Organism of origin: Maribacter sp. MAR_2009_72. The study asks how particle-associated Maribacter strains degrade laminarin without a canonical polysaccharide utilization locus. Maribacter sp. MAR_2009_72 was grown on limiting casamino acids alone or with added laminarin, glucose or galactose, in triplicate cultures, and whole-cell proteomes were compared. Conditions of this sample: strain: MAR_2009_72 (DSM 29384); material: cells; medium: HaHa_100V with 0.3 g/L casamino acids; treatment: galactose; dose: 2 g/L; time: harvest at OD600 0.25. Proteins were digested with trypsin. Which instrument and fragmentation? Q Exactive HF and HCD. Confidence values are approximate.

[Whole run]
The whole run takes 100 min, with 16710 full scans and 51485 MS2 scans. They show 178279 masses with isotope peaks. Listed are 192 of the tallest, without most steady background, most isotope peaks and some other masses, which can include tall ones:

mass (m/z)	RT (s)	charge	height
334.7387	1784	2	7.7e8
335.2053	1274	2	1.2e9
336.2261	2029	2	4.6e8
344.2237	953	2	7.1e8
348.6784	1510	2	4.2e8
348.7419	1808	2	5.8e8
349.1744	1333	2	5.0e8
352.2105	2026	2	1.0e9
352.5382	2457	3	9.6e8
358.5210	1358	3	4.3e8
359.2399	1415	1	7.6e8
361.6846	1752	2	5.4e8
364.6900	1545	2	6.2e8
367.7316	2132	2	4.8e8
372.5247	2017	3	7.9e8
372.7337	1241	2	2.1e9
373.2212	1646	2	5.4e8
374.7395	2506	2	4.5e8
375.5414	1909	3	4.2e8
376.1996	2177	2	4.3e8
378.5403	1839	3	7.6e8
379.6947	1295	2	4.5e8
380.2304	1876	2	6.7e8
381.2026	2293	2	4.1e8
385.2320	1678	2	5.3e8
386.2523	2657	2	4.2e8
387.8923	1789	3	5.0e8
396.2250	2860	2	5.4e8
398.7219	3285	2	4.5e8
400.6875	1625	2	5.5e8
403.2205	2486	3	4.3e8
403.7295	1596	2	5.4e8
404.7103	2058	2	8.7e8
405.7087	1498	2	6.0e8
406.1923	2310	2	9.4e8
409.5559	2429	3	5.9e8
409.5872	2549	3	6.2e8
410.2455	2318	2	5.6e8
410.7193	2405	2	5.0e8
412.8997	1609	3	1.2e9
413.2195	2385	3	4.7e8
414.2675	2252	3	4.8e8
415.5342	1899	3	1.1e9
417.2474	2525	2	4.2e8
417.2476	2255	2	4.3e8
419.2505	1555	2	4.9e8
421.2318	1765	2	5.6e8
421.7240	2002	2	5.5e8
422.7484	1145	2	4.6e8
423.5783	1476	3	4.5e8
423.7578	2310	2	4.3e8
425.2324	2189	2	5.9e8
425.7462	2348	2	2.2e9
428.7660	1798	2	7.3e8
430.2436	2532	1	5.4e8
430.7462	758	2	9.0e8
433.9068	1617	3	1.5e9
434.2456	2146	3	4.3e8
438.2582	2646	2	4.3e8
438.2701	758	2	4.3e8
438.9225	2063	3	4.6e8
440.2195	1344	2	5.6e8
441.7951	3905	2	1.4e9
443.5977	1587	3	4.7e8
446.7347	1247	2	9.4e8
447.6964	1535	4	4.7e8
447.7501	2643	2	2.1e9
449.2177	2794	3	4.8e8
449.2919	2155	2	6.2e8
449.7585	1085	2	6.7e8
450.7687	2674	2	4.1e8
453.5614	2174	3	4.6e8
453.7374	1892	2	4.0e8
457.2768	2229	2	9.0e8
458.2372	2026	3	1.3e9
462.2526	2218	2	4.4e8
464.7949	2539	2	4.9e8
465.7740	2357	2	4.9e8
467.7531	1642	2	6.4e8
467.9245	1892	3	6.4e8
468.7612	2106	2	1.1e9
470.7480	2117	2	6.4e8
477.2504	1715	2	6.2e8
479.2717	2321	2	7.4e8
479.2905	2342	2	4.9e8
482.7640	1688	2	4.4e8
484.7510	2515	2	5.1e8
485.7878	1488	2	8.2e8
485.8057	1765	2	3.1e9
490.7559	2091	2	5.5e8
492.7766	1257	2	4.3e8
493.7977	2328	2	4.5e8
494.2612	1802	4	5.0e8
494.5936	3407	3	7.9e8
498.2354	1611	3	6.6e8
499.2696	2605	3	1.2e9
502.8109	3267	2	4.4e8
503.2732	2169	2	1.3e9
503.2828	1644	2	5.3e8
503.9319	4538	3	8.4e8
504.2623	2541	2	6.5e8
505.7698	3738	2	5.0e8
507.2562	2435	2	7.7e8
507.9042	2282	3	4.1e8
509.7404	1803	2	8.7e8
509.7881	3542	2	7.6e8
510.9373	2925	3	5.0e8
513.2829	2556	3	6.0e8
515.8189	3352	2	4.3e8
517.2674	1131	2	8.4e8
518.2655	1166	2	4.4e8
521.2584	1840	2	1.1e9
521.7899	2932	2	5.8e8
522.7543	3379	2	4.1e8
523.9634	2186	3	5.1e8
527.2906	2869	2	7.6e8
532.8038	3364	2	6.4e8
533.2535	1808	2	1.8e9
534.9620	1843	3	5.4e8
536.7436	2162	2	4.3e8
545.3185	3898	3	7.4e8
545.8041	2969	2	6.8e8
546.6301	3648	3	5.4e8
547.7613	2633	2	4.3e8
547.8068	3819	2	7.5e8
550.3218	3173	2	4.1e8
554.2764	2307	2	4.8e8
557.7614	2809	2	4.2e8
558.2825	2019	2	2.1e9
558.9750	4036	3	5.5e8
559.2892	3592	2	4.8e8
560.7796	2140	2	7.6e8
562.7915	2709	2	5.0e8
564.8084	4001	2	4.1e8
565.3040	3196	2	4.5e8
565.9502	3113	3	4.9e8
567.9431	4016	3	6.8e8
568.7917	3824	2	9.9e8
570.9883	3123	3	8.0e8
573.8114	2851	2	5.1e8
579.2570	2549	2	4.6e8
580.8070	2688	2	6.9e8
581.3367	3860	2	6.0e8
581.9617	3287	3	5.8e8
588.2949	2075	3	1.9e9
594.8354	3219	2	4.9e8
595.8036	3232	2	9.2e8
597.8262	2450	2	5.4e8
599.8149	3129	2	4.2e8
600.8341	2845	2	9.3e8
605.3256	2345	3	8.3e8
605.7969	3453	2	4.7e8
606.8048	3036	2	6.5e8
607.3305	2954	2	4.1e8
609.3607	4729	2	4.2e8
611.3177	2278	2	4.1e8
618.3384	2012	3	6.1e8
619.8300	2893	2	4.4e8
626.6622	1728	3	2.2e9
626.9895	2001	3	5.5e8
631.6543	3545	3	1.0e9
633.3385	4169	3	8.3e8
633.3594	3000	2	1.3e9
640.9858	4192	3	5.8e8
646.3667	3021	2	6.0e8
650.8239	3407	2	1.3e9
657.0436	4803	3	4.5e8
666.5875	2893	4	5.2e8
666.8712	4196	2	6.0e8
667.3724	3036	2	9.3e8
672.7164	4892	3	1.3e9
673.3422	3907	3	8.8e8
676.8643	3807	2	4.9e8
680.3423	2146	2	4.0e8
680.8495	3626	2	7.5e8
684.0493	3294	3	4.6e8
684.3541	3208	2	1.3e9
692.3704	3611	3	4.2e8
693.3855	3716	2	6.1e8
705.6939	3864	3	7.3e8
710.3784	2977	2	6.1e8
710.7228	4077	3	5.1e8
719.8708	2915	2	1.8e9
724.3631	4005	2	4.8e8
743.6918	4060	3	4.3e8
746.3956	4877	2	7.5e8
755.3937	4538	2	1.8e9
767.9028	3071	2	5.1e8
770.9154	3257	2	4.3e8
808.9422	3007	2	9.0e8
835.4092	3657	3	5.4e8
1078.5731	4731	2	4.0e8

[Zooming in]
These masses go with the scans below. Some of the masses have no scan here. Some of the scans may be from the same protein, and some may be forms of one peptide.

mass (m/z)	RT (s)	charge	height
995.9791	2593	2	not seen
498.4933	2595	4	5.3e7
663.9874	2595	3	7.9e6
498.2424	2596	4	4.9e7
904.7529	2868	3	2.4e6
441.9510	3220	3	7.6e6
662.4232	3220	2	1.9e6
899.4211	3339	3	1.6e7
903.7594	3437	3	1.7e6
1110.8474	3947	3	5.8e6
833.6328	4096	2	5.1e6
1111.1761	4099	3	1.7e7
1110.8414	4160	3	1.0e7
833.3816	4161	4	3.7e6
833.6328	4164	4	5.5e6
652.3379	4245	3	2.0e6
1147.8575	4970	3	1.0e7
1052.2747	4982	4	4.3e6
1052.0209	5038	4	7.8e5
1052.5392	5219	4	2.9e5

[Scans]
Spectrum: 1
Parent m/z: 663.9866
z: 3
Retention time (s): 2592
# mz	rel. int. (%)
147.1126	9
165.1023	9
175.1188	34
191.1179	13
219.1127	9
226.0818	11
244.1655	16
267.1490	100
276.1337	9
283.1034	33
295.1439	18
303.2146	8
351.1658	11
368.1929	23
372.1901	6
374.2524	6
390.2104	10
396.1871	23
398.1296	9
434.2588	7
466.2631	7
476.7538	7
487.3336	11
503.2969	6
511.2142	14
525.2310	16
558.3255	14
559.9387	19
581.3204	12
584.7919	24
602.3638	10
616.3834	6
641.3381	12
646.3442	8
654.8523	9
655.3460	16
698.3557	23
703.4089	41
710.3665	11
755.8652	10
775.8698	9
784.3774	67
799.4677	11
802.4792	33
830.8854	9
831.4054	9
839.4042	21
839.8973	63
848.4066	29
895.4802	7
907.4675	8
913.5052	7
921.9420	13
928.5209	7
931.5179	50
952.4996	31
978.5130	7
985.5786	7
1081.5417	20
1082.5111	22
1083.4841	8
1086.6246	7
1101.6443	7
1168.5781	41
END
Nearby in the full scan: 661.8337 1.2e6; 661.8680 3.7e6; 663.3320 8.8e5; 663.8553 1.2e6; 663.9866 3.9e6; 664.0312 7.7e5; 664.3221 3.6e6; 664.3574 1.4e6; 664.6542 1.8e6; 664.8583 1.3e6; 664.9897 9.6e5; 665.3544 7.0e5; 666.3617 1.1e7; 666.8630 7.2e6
Rank 1: FFQGDNLSEGGKEFMKR [almost certain, 99%]
What each peak is:
* 175.1188 = y1
* 267.1490 = a2
* 276.1337 = internal-FQ
* 295.1439 = b2
* 303.2146 = y2
* 372.1901 = internal-EGGK
* 434.2588 = y3
* 476.7538 = y8 2+
* 581.3204 = y4
* 584.7919 = y10 2+
* 641.3381 = y11 2+
* 698.3557 = y12 2+
* 710.3665 = y5
* 755.8652 = y13 2+
* 775.8698 = y14-NH3 2+
* 784.3774 = y14 2+
* 839.4042 = y15-H2O 2+
* 839.8973 = y15-NH3 2+
* 848.4066 = y15 2+
* 895.4802 = y7
* 921.9420 = y16 2+
* 952.4996 = y8
* 1081.5417 = y9
* 1168.5781 = y10

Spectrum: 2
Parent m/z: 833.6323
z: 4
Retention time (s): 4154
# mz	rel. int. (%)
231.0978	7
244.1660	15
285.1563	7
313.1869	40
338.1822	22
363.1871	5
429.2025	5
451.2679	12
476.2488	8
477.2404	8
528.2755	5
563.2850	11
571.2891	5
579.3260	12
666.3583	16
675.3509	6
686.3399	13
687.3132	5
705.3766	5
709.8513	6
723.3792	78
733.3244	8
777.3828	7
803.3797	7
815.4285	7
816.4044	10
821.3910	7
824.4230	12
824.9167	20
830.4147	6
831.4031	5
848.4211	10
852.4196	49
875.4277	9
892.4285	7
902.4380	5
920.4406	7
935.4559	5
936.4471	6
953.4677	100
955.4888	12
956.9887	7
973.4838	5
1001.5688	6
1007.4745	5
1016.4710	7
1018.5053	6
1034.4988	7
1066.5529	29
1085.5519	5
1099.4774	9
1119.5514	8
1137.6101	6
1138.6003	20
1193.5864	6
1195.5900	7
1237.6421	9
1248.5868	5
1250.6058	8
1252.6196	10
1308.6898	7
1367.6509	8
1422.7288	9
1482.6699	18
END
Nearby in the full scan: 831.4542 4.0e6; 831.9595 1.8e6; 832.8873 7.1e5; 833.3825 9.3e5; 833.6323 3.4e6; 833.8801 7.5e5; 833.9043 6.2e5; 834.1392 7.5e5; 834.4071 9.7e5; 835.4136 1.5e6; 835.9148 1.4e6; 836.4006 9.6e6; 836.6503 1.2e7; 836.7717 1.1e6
Rank 1: NVVYSPSTWVDANGN[+0.9840]GSVDDGEITEGSQLYR at M+1 [about even, 45%]; NVVYSPSTWVDAN[+0.9840]GNGSVDDGEITEGSQLYR at M+1 [about even, 45%]
What each peak is (best match):
* 231.0978 = internal-TE
* 313.1869 = b3
* 338.1822 = y2
* 451.2679 = y3
* 476.2488 = b4
* 477.2404 = y8 2+
* 563.2850 = b5
* 571.2891 = internal-PSTWV
* 579.3260 = y4
* 666.3583 = y5
* 705.3766 = y6-H2O
* 723.3792 = y6
* 733.3244 = y13-NH3 2+
* 830.4147 = b8-H2O
* 848.4211 = b8
* 852.4196 = y7
* 935.4559 = y8-H2O
* 936.4471 = y8-NH3
* 953.4677 = y8
* 1016.4710 = b9-H2O
* 1034.4988 = b9
* 1066.5529 = y9
* 1099.4774 = y21 2+
* 1195.5900 = y10
* 1248.5868 = b11
* 1252.6196 = y11
* 1367.6509 = y12
* 1482.6699 = y13

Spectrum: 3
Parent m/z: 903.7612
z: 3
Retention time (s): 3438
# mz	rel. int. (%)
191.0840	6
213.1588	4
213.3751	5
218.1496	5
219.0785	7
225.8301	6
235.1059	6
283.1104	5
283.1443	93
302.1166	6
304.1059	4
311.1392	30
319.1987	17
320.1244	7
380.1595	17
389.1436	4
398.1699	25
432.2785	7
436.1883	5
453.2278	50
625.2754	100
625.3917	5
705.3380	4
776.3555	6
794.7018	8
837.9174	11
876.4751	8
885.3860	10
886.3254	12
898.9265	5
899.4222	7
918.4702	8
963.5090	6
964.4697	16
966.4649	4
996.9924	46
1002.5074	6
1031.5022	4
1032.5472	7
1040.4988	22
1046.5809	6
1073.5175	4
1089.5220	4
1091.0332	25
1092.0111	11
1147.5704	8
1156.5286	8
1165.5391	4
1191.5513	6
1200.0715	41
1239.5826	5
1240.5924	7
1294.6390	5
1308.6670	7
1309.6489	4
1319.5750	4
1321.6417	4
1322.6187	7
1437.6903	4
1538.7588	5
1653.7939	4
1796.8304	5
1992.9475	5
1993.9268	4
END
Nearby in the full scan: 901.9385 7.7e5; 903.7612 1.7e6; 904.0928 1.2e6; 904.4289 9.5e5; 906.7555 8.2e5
Rank 1: YFSMTSPVEETEFDKSGAQE[+14.0157]ITAK [more likely than not, 80%]
What each peak is:
* 191.0840 = internal-SM-CO
* 218.1496 = y2
* 219.0785 = internal-SM
* 235.1059 = internal-FS
* 283.1443 = a2
* 302.1166 = internal-SMT-H2O
* 311.1392 = b2
* 319.1987 = y3
* 320.1244 = internal-SMT
* 380.1595 = b3-H2O
* 398.1699 = b3
* 432.2785 = y4
* 898.9265 = y16 2+
* 899.4222 = y16 2+ 13C
* 996.9924 = y18 2+
* 1031.5022 = y19-H2O 2+
* 1040.4988 = y19 2+
* 1046.5809 = y10
* 1091.0332 = y20 2+
* 1191.5513 = y22-NH3 2+
* 1200.0715 = y22 2+
* 1308.6670 = y12
* 1538.7588 = y14
* 1796.8304 = y16
* 1992.9475 = y18

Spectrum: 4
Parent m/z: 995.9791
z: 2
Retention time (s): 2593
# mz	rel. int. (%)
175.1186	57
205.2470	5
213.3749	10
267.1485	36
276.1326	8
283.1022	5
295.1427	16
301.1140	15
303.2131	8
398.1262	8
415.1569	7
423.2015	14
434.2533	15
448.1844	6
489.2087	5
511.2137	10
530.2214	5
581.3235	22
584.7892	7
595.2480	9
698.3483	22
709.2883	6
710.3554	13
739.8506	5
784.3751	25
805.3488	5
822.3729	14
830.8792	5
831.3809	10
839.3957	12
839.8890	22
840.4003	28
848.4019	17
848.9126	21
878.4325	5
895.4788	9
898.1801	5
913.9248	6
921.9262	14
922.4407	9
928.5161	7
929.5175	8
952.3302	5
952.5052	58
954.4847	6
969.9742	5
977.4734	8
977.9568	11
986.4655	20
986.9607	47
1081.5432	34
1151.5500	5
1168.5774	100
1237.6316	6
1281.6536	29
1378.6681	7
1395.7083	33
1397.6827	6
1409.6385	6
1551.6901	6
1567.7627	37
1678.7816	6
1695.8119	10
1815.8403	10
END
Rank 1: FFQGDNLSEGGKEFMKR at M+1 [almost certain, 99%]
What each peak is:
* 175.1186 = y1
* 267.1485 = a2
* 276.1326 = internal-FQ
* 295.1427 = b2
* 301.1140 = internal-QGD
* 303.2131 = y2
* 415.1569 = internal-QGDN
* 423.2015 = b3
* 434.2533 = y3
* 448.1844 = internal-FQGD
* 581.3235 = y4
* 584.7892 = y10 2+
* 595.2480 = b5
* 698.3483 = y12 2+
* 709.2883 = b6
* 710.3554 = y5
* 784.3751 = y14 2+
* 805.3488 = b7-NH3
* 822.3729 = b7
* 839.3957 = y15-H2O 2+
* 839.8890 = y15-NH3 2+
* 848.4019 = y15 2+
* 895.4788 = y7
* 921.9262 = y16 2+
* 952.5052 = y8
* 986.4655 = precursor-H2O 2+
* 986.9607 = precursor-NH3 2+
* 1081.5432 = y9
* 1151.5500 = y10-NH3
* 1168.5774 = y10
* 1281.6536 = y11
* 1378.6681 = y12-NH3
* 1395.7083 = y12
* 1409.6385 = b13
* 1567.7627 = y14
* 1678.7816 = y15-NH3
* 1695.8119 = y15
* 1815.8403 = b16

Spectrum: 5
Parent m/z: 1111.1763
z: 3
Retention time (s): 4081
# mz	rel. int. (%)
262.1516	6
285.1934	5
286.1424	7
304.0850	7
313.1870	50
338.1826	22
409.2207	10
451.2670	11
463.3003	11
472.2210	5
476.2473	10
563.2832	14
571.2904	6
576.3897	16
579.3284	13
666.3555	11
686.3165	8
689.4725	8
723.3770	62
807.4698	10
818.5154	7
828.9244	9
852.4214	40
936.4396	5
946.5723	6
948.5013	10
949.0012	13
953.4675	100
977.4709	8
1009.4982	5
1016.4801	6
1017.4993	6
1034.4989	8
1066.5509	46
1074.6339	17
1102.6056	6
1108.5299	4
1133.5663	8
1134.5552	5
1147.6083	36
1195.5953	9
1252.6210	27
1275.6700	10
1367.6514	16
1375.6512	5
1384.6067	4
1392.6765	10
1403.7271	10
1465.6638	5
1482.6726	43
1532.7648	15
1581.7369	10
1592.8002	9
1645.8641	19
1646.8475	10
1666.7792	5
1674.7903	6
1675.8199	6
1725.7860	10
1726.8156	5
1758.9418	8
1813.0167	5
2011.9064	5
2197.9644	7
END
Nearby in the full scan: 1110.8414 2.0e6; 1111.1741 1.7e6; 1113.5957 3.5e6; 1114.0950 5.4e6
Rank 1: NVVYSPSTWVDAN[+0.9840]GNGSVDDGEITEGSQLYR at M+1 [about even, 45%]; NVVYSPSTWVDANGN[+0.9840]GSVDDGEITEGSQLYR at M+1 [about even, 40%]
What each peak is (best match):
* 285.1934 = a3
* 286.1424 = internal-PST
* 313.1870 = b3
* 338.1826 = y2
* 451.2670 = y3
* 472.2210 = internal-PSTW
* 476.2473 = b4
* 563.2832 = b5
* 571.2904 = internal-PSTWV
* 579.3284 = y4
* 666.3555 = y5
* 686.3165 = internal-PSTWVD
* 723.3770 = y6
* 852.4214 = y7
* 936.4396 = y8-NH3
* 953.4675 = y8
* 1016.4801 = b9-H2O
* 1034.4989 = b9
* 1066.5509 = y9
* 1133.5663 = b10
* 1195.5953 = y10
* 1252.6210 = y11
* 1367.6514 = y12
* 1384.6067 = y26 2+
* 1465.6638 = y13-NH3
* 1482.6726 = y13
* 1581.7369 = y14
* 1725.7860 = y16
* 2011.9064 = y19
* 2197.9644 = y21

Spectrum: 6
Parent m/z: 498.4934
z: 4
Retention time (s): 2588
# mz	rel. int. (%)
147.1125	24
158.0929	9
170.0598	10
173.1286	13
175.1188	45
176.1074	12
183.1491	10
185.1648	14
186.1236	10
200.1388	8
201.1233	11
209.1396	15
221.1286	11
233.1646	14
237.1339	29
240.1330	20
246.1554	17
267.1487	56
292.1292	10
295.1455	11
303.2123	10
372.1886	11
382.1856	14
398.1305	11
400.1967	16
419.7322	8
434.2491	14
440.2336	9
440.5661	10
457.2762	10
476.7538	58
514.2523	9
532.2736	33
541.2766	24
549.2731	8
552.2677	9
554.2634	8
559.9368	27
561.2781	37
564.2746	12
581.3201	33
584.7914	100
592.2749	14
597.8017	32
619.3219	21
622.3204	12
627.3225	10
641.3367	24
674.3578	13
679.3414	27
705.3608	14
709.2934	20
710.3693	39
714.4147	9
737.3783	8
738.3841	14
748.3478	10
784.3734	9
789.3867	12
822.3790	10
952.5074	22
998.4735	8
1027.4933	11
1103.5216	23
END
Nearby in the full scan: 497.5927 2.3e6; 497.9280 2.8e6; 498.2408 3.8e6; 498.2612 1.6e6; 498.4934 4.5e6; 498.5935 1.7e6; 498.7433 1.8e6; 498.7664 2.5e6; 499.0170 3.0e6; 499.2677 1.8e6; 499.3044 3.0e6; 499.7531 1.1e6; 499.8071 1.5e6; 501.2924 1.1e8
Rank 1: FFQGDNLSEGGKEFMKR at M+1 [almost certain, 99%]
What each peak is:
* 158.0929 = y1-NH3
* 173.1286 = internal-LS-CO
* 175.1188 = y1
* 186.1236 = internal-GK
* 201.1233 = internal-LS
* 267.1487 = a2
* 295.1455 = b2
* 303.2123 = y2
* 372.1886 = internal-EGGK
* 419.7322 = y6 2+
* 434.2491 = y3
* 476.7538 = y8 2+
* 532.2736 = y9-H2O 2+
* 541.2766 = y9 2+
* 581.3201 = y4
* 584.7914 = y10 2+
* 641.3367 = y11 2+
* 709.2934 = b6
* 710.3693 = y5
* 784.3734 = y14 2+
* 822.3790 = b7
* 952.5074 = y8

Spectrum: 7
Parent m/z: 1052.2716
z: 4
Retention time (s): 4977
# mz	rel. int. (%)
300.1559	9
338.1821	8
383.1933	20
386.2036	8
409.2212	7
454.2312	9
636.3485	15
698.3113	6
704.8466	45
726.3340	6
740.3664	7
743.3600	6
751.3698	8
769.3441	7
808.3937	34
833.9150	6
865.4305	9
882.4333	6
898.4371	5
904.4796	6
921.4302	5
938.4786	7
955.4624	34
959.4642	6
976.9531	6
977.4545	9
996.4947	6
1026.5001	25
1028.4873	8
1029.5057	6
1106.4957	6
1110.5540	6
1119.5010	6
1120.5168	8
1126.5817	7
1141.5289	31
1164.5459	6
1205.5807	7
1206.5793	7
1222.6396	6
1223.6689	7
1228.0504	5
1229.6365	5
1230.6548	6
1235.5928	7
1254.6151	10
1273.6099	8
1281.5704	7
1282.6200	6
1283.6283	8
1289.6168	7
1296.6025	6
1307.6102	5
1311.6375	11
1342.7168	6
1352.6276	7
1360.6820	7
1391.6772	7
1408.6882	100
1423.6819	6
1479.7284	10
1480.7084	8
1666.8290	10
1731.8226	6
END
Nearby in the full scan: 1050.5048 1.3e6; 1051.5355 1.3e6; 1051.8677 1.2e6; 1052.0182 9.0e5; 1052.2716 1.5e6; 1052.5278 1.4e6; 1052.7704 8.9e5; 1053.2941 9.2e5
Rank 1: GNITEDLSFEVTSTN[+0.9840]SFLKNEITALAPGIDAFGDNIAYR at M+1 [about even, 45%]; GNITEDLSFEVTSTNSFLKN[+0.9840]EITALAPGIDAFGDNIAYR at M+1 [less likely, 35%]; GNITEDLSFEVTSTNSFLKNEITALAPGIDAFGDNIAYR at M+2 [less likely, 10%]
What each peak is (best match):
* 300.1559 = internal-IDA
* 338.1821 = y2
* 383.1933 = internal-PGID
* 386.2036 = b4
* 409.2212 = y3
* 454.2312 = internal-PGIDA
* 636.3485 = y5
* 704.8466 = y13 2+
* 726.3340 = b7-NH3
* 740.3664 = y14 2+
* 743.3600 = b7
* 751.3698 = y6
* 808.3937 = y7
* 955.4624 = y8
* 977.4545 = b9
* 1026.5001 = y9
* 1106.4957 = b10
* 1141.5289 = y10
* 1164.5459 = b21 2+
* 1205.5807 = b11
* 1206.5793 = b11 13C
* 1254.6151 = y11
* 1311.6375 = y12
* 1391.6772 = y13-NH3
* 1408.6882 = y13
* 1479.7284 = y14

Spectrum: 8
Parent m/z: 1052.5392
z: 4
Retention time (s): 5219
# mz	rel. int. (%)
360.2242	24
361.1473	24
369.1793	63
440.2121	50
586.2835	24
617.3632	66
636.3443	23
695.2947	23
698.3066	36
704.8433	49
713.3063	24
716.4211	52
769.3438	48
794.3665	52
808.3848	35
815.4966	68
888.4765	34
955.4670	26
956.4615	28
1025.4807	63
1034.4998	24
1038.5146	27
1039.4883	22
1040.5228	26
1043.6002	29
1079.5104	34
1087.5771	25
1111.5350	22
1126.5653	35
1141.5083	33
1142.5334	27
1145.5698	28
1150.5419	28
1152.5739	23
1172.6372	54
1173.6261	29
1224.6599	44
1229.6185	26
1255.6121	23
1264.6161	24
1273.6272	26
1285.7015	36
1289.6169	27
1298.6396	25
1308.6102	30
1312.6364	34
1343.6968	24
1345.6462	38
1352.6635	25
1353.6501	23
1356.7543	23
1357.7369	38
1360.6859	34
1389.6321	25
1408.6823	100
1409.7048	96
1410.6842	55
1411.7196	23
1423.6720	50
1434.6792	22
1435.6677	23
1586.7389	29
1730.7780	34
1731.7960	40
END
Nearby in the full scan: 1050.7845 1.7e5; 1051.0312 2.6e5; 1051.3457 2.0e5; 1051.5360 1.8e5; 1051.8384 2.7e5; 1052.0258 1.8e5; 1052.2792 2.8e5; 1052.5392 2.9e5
Rank 1: GNITEDLSFEVTSTNSFLKNEITALAPGIDAFGDNIAYR at M+3 [less likely, 35%]; GN[+0.9840]ITEDLSFEVTSTNSFLKNEITALAPGIDAFGDNIAYR at M+2 [less likely, 10%]; GNITEDLSFEVTSTN[+0.9840]SFLKNEITALAPGIDAFGDNIAYR at M+2 [less likely, 5%]
What each peak is (best match):
* 369.1793 = b4-NH3
* 636.3443 = y5
* 704.8433 = y13 2+
* 808.3848 = y7
* 955.4670 = y8
* 1273.6272 = y35 3+
* 1408.6823 = y13

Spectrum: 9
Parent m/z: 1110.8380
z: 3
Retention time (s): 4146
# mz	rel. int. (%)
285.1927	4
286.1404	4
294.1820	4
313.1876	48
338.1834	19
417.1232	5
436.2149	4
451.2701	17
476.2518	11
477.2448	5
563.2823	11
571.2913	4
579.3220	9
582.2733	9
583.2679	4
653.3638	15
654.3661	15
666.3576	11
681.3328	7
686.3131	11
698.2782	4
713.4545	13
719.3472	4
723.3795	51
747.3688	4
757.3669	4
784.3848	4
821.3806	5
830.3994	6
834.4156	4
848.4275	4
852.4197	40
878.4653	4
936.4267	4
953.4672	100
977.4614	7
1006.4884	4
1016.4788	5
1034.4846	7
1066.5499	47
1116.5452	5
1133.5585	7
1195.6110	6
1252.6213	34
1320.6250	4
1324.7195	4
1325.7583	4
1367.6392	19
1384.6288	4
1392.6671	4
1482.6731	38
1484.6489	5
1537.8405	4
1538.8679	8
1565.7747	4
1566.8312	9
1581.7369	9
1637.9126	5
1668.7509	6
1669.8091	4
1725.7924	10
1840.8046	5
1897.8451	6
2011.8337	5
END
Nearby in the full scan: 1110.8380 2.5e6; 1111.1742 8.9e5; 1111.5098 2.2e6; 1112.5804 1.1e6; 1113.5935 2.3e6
Rank 1: NVVYSPSTWVDANGN[+0.9840]GSVDDGEITEGSQLYR [highly likely, 85%]; NVVYSPSTWVDAN[+0.9840]GNGSVDDGEITEGSQLYR [less likely, 10%]
What each peak is (best match):
* 285.1927 = a3
* 286.1404 = internal-PST
* 313.1876 = b3
* 338.1834 = y2
* 417.1232 = internal-DDGE
* 451.2701 = y3
* 476.2518 = b4
* 477.2448 = y8 2+
* 563.2823 = b5
* 571.2913 = internal-PSTWV
* 579.3220 = y4
* 666.3576 = y5
* 686.3131 = internal-PSTWVD
* 723.3795 = y6
* 747.3688 = b7
* 830.3994 = b8-H2O
* 834.4156 = y7-H2O
* 848.4275 = b8
* 852.4197 = y7
* 936.4267 = y8-NH3
* 953.4672 = y8
* 1016.4788 = b9-H2O
* 1034.4846 = b9
* 1066.5499 = y9
* 1116.5452 = b10-NH3
* 1133.5585 = b10
* 1195.6110 = y10
* 1252.6213 = y11
* 1367.6392 = y12
* 1384.6288 = y26 2+
* 1482.6731 = y13
* 1581.7369 = y14
* 1668.7509 = y15
* 1725.7924 = y16
* 1840.8046 = y17
* 1897.8451 = y18

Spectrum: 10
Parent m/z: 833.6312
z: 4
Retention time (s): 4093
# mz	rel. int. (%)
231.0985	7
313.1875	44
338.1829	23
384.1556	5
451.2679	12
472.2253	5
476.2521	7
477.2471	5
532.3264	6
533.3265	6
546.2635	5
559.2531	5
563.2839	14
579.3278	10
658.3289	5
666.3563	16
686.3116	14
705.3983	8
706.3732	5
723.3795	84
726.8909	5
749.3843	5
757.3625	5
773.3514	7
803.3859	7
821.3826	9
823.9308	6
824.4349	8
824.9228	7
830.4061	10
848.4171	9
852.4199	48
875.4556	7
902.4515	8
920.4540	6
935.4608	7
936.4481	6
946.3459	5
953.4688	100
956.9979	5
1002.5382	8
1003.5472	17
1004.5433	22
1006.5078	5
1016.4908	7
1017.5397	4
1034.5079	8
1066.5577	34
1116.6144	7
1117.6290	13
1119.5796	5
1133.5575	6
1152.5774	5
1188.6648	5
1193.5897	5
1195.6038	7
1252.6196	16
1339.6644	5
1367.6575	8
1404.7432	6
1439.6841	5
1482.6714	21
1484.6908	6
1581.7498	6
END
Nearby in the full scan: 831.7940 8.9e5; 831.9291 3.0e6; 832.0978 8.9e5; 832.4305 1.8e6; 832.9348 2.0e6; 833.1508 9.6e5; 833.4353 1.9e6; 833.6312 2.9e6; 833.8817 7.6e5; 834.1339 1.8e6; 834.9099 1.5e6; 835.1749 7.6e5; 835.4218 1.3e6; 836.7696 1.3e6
Rank 1: NVVYSPSTWVDAN[+0.9840]GNGSVDDGEITEGSQLYR at M+1 [about even, 45%]; NVVYSPSTWVDANGN[+0.9840]GSVDDGEITEGSQLYR at M+1 [about even, 40%]
What each peak is (best match):
* 231.0985 = internal-TE
* 313.1875 = b3
* 338.1829 = y2
* 451.2679 = y3
* 476.2521 = b4
* 477.2471 = y8 2+
* 546.2635 = b5-NH3
* 563.2839 = b5
* 579.3278 = y4
* 666.3563 = y5
* 686.3116 = internal-PSTWVD
* 723.3795 = y6
* 830.4061 = b8-H2O
* 848.4171 = b8
* 852.4199 = y7
* 935.4608 = y8-H2O
* 936.4481 = y8-NH3
* 953.4688 = y8
* 1006.5078 = a9
* 1016.4908 = b9-H2O
* 1034.5079 = b9
* 1066.5577 = y9
* 1133.5575 = b10
* 1195.6038 = y10
* 1252.6196 = y11
* 1367.6575 = y12
* 1482.6714 = y13
* 1581.7498 = y14

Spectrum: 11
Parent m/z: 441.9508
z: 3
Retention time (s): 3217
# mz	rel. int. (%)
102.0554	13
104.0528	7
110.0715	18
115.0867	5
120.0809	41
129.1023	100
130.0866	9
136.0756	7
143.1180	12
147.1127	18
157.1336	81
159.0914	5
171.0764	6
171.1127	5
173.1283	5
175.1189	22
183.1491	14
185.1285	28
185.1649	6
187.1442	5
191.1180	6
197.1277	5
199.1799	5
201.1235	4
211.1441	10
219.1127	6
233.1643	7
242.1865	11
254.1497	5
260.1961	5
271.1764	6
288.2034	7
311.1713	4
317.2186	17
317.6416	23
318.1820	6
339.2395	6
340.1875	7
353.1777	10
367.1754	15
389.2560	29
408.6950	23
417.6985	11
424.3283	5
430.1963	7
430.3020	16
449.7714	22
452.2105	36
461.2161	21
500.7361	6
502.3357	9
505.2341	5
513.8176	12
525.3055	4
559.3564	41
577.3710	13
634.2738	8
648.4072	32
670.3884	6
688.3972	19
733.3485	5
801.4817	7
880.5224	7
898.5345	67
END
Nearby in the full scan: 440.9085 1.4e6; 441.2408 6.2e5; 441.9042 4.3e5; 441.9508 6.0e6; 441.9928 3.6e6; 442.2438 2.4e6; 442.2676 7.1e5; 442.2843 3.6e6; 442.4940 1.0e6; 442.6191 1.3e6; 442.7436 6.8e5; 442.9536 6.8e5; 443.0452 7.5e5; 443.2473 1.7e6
Rank 1: ALIKPLEGLTLR [almost certain, 99%]
What each peak is:
* 102.0554 = immonium E
* 157.1336 = a2
* 175.1189 = y1
* 185.1285 = b2
* 271.1764 = y2-NH3
* 288.2034 = y2
* 339.2395 = internal-IKP
* 340.1875 = internal-PLE
* 449.7714 = y8 2+
* 502.3357 = y4
* 513.8176 = y9 2+
* 559.3564 = y5
* 670.3884 = y6-H2O
* 688.3972 = y6
* 801.4817 = y7
* 880.5224 = y8-H2O
* 898.5345 = y8

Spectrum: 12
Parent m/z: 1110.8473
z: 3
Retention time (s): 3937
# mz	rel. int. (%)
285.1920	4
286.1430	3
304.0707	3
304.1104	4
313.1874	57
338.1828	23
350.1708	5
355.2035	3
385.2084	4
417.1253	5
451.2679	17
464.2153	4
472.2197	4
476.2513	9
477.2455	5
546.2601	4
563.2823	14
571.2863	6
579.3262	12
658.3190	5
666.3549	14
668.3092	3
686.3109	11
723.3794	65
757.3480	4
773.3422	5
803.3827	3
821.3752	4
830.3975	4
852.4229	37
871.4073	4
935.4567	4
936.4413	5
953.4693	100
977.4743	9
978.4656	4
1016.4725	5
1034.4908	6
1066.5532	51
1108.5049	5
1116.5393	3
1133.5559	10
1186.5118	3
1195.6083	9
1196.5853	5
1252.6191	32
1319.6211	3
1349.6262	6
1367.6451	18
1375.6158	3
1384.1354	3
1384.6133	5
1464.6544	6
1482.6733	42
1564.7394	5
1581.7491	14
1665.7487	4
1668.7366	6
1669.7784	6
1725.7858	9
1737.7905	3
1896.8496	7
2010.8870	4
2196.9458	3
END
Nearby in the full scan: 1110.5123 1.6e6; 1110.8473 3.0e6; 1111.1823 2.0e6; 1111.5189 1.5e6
Rank 1: NVVYSPSTWVDANGNGSVDDGEITEGSQLYR at M+1 [highly likely, 90%]; NVVYSPSTWVDAN[+0.9840]GNGSVDDGEITEGSQLYR [less likely, 5%]
What each peak is (best match):
* 285.1920 = a3
* 313.1874 = b3
* 338.1828 = y2
* 350.1708 = internal-VYS
* 417.1253 = internal-DDGE
* 451.2679 = y3
* 472.2197 = internal-PSTW
* 476.2513 = b4
* 477.2455 = y8 2+
* 546.2601 = b5-NH3
* 563.2823 = b5
* 571.2863 = internal-PSTWV
* 579.3262 = y4
* 666.3549 = y5
* 686.3109 = internal-PSTWVD
* 723.3794 = y6
* 830.3975 = b8-H2O
* 852.4229 = y7
* 935.4567 = y8-H2O
* 936.4413 = y8-NH3
* 953.4693 = y8
* 1016.4725 = b9-H2O
* 1034.4908 = b9
* 1066.5532 = y9
* 1116.5393 = b10-NH3
* 1133.5559 = b10
* 1195.6083 = y10
* 1252.6191 = y11
* 1319.6211 = b12
* 1349.6262 = y12-H2O
* 1367.6451 = y12
* 1375.6158 = y26-NH3 2+
* 1384.1354 = y26 2+
* 1464.6544 = y13-H2O
* 1482.6733 = y13
* 1581.7491 = y14
* 1725.7858 = y16
* 1896.8496 = y18
* 2010.8870 = y19
* 2196.9458 = y21

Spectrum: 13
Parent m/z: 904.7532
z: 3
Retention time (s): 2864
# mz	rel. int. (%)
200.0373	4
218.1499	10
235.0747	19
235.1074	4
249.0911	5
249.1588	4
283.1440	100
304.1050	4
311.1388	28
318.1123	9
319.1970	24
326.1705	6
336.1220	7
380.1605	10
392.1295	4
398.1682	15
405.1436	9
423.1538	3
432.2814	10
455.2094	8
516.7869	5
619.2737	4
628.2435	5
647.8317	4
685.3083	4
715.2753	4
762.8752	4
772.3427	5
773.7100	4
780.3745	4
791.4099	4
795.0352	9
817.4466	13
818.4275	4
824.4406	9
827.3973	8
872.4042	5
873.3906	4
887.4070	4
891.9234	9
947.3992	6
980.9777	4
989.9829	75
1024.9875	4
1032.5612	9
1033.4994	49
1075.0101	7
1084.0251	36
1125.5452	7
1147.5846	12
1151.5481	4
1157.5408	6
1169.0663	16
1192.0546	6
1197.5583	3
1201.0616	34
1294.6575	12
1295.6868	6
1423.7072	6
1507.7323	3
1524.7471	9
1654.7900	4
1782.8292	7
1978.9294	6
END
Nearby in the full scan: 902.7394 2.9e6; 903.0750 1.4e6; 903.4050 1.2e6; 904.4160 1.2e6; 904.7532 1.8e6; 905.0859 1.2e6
Rank 1: YFSM[+15.9949]TSPVEETEFDKSGAQEITAK at M+1 [almost certain, 99%]
What each peak is:
* 218.1499 = y2
* 235.0747 = internal-SM[+15.9949]
* 235.1074 = internal-FS
* 249.0911 = internal-M[+15.9949]T
* 283.1440 = a2
* 311.1388 = b2
* 318.1123 = internal-SM[+15.9949]T-H2O
* 319.1970 = y3
* 326.1705 = internal-PVE
* 336.1220 = internal-SM[+15.9949]T
* 380.1605 = b3-H2O
* 398.1682 = b3
* 423.1538 = internal-SM[+15.9949]TS
* 432.2814 = y4
* 455.2094 = internal-PVEE
* 516.7869 = y10 2+
* 628.2435 = b5-H2O
* 647.8317 = y12 2+
* 715.2753 = b6-H2O
* 762.8752 = y14 2+
* 817.4466 = y8
* 827.3973 = y15 2+
* 891.9234 = y16 2+
* 980.9777 = y18-H2O 2+
* 989.9829 = y18 2+
* 1024.9875 = y19-NH3 2+
* 1032.5612 = y10
* 1033.4994 = y19 2+
* 1075.0101 = y20-H2O 2+
* 1084.0251 = y20 2+
* 1125.5452 = y21-CH4SO 2+
* 1147.5846 = y11
* 1157.5408 = y21 2+
* 1192.0546 = y22-H2O 2+
* 1201.0616 = y22 2+
* 1294.6575 = y12
* 1423.7072 = y13
* 1507.7323 = y14-NH3
* 1524.7471 = y14
* 1782.8292 = y16
* 1978.9294 = y18

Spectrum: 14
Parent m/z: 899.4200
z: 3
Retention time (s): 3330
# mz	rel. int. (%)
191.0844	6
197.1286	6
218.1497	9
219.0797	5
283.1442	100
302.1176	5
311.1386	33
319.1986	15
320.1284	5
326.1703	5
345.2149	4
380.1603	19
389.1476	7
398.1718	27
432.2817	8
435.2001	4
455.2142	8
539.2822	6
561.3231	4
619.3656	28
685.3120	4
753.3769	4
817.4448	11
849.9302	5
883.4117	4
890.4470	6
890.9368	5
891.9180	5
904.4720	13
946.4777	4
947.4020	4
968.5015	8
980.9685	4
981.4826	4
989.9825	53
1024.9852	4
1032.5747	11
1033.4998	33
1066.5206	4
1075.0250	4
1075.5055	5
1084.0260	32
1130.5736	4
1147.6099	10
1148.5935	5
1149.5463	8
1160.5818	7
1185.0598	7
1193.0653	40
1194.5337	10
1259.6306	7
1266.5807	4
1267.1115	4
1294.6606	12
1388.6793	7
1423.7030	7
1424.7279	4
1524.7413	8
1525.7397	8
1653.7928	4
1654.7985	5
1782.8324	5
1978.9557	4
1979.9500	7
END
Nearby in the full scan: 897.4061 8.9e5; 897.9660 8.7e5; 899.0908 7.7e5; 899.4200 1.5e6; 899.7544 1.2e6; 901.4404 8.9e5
Rank 1: YFSMTSPVEETEFDKSGAQEITAK at M+1 [almost certain, 99%]
What each peak is:
* 191.0844 = internal-SM-CO
* 197.1286 = internal-PV
* 218.1497 = y2
* 219.0797 = internal-SM
* 283.1442 = a2
* 302.1176 = internal-SMT-H2O
* 311.1386 = b2
* 319.1986 = y3
* 320.1284 = internal-SMT
* 326.1703 = internal-PVE
* 380.1603 = b3-H2O
* 398.1718 = b3
* 432.2817 = y4
* 455.2142 = internal-PVEE
* 561.3231 = y5
* 817.4448 = y8
* 883.4117 = y16-NH3 2+
* 891.9180 = y16 2+
* 904.4720 = y9
* 980.9685 = y18-H2O 2+
* 981.4826 = y18-NH3 2+
* 989.9825 = y18 2+
* 1024.9852 = y19-NH3 2+
* 1032.5747 = y10
* 1033.4998 = y19 2+
* 1075.0250 = y20-H2O 2+
* 1075.5055 = y20-NH3 2+
* 1084.0260 = y20 2+
* 1130.5736 = y11-NH3
* 1147.6099 = y11
* 1149.5463 = y21 2+
* 1193.0653 = y22 2+
* 1266.5807 = y23 2+
* 1294.6606 = y12
* 1423.7030 = y13
* 1524.7413 = y14
* 1525.7397 = y14 13C
* 1653.7928 = y15
* 1654.7985 = y15 13C
* 1782.8324 = y16
* 1978.9557 = y18
* 1979.9500 = y18 13C

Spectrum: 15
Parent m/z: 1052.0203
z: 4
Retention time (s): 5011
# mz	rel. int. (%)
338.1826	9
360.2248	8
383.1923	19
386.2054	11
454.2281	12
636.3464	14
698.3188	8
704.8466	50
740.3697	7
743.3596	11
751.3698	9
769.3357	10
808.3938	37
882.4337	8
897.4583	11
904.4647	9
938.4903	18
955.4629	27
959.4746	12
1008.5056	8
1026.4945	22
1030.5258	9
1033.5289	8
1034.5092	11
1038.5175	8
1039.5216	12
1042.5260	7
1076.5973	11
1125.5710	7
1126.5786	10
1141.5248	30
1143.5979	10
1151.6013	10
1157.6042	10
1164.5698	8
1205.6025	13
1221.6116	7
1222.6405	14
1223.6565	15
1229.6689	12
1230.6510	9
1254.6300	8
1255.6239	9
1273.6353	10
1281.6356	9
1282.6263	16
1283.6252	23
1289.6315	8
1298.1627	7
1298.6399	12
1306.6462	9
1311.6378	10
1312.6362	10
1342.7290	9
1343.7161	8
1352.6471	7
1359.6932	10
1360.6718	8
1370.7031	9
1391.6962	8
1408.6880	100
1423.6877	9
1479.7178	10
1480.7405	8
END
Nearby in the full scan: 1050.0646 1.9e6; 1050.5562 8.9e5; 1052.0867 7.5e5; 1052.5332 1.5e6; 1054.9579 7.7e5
Rank 1: GNITEDLSFEVTSTNSFLKN[+0.9840]EITALAPGIDAFGDNIAYR [about even, 50%]; GNITEDLSFEVTSTNSFLKNEITALAPGIDAFGDNIAYR at M+1 [less likely, 20%]; GNITEDLSFEVTSTN[+0.9840]SFLKNEITALAPGIDAFGDNIAYR [less likely, 10%]
What each peak is (best match):
* 338.1826 = y2
* 383.1923 = internal-PGID
* 386.2054 = b4
* 454.2281 = internal-PGIDA
* 636.3464 = y5
* 704.8466 = y13 2+
* 740.3697 = y14 2+
* 743.3596 = b7
* 751.3698 = y6
* 808.3938 = y7
* 904.4647 = y25 3+
* 955.4629 = y8
* 1008.5056 = y9-H2O
* 1026.4945 = y9
* 1042.5260 = b19 2+
* 1125.5710 = y21 2+
* 1141.5248 = y10
* 1164.5698 = b21 2+
* 1254.6300 = y11
* 1255.6239 = y11 13C
* 1298.6399 = b24-NH3 2+
* 1311.6378 = y12
* 1312.6362 = y12 13C
* 1408.6880 = y13
* 1479.7178 = y14

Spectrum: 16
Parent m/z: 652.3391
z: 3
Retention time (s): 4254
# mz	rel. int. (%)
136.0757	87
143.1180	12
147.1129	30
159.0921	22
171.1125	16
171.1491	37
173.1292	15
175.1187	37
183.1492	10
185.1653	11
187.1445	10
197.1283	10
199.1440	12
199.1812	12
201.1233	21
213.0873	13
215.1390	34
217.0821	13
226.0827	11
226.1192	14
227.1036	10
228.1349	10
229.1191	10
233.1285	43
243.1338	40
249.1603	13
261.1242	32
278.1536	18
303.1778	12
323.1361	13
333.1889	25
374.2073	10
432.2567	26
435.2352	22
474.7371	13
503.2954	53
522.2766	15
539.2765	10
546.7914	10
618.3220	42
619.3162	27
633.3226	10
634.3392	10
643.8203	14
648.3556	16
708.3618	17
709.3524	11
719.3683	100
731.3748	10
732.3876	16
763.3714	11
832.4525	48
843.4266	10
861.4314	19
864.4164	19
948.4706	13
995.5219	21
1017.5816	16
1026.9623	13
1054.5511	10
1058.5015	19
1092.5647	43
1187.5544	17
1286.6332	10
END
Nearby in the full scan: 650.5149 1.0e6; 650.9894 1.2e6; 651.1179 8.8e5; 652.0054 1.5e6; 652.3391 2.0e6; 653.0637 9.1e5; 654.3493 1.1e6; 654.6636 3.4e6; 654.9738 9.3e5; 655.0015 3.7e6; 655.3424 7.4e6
Rank 1: unknown

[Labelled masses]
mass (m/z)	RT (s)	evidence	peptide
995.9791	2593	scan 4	FFQGDNLSEGGKEFMKR at M+1
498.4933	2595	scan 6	FFQGDNLSEGGKEFMKR at M+1
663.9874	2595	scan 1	FFQGDNLSEGGKEFMKR
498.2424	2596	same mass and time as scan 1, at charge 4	FFQGDNLSEGGKEFMKR
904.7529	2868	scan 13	YFSM[+15.9949]TSPVEETEFDKSGAQEITAK at M+1
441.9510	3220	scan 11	ALIKPLEGLTLR
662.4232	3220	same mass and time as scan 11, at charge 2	ALIKPLEGLTLR
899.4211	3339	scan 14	YFSMTSPVEETEFDKSGAQEITAK at M+1
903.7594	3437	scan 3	YFSMTSPVEETEFDKSGAQE[+14.0157]ITAK (uncertain)
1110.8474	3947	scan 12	NVVYSPSTWVDANGNGSVDDGEITEGSQLYR at M+1
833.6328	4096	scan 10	NVVYSPSTWVDAN[+0.9840]GNGSVDDGEITEGSQLYR at M+1 (uncertain)
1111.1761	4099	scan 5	NVVYSPSTWVDAN[+0.9840]GNGSVDDGEITEGSQLYR at M+1 (uncertain)
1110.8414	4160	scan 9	NVVYSPSTWVDANGN[+0.9840]GSVDDGEITEGSQLYR (site uncertain)
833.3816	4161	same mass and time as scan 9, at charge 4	NVVYSPSTWVDANGN[+0.9840]GSVDDGEITEGSQLYR (site uncertain)
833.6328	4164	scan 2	NVVYSPSTWVDANGN[+0.9840]GSVDDGEITEGSQLYR at M+1 (uncertain)
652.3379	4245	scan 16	unknown
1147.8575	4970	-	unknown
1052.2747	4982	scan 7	GNITEDLSFEVTSTN[+0.9840]SFLKNEITALAPGIDAFGDNIAYR at M+1 (uncertain)
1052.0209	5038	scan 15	GNITEDLSFEVTSTNSFLKN[+0.9840]EITALAPGIDAFGDNIAYR (uncertain)
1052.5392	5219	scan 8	GNITEDLSFEVTSTNSFLKNEITALAPGIDAFGDNIAYR at M+3 (only a guess)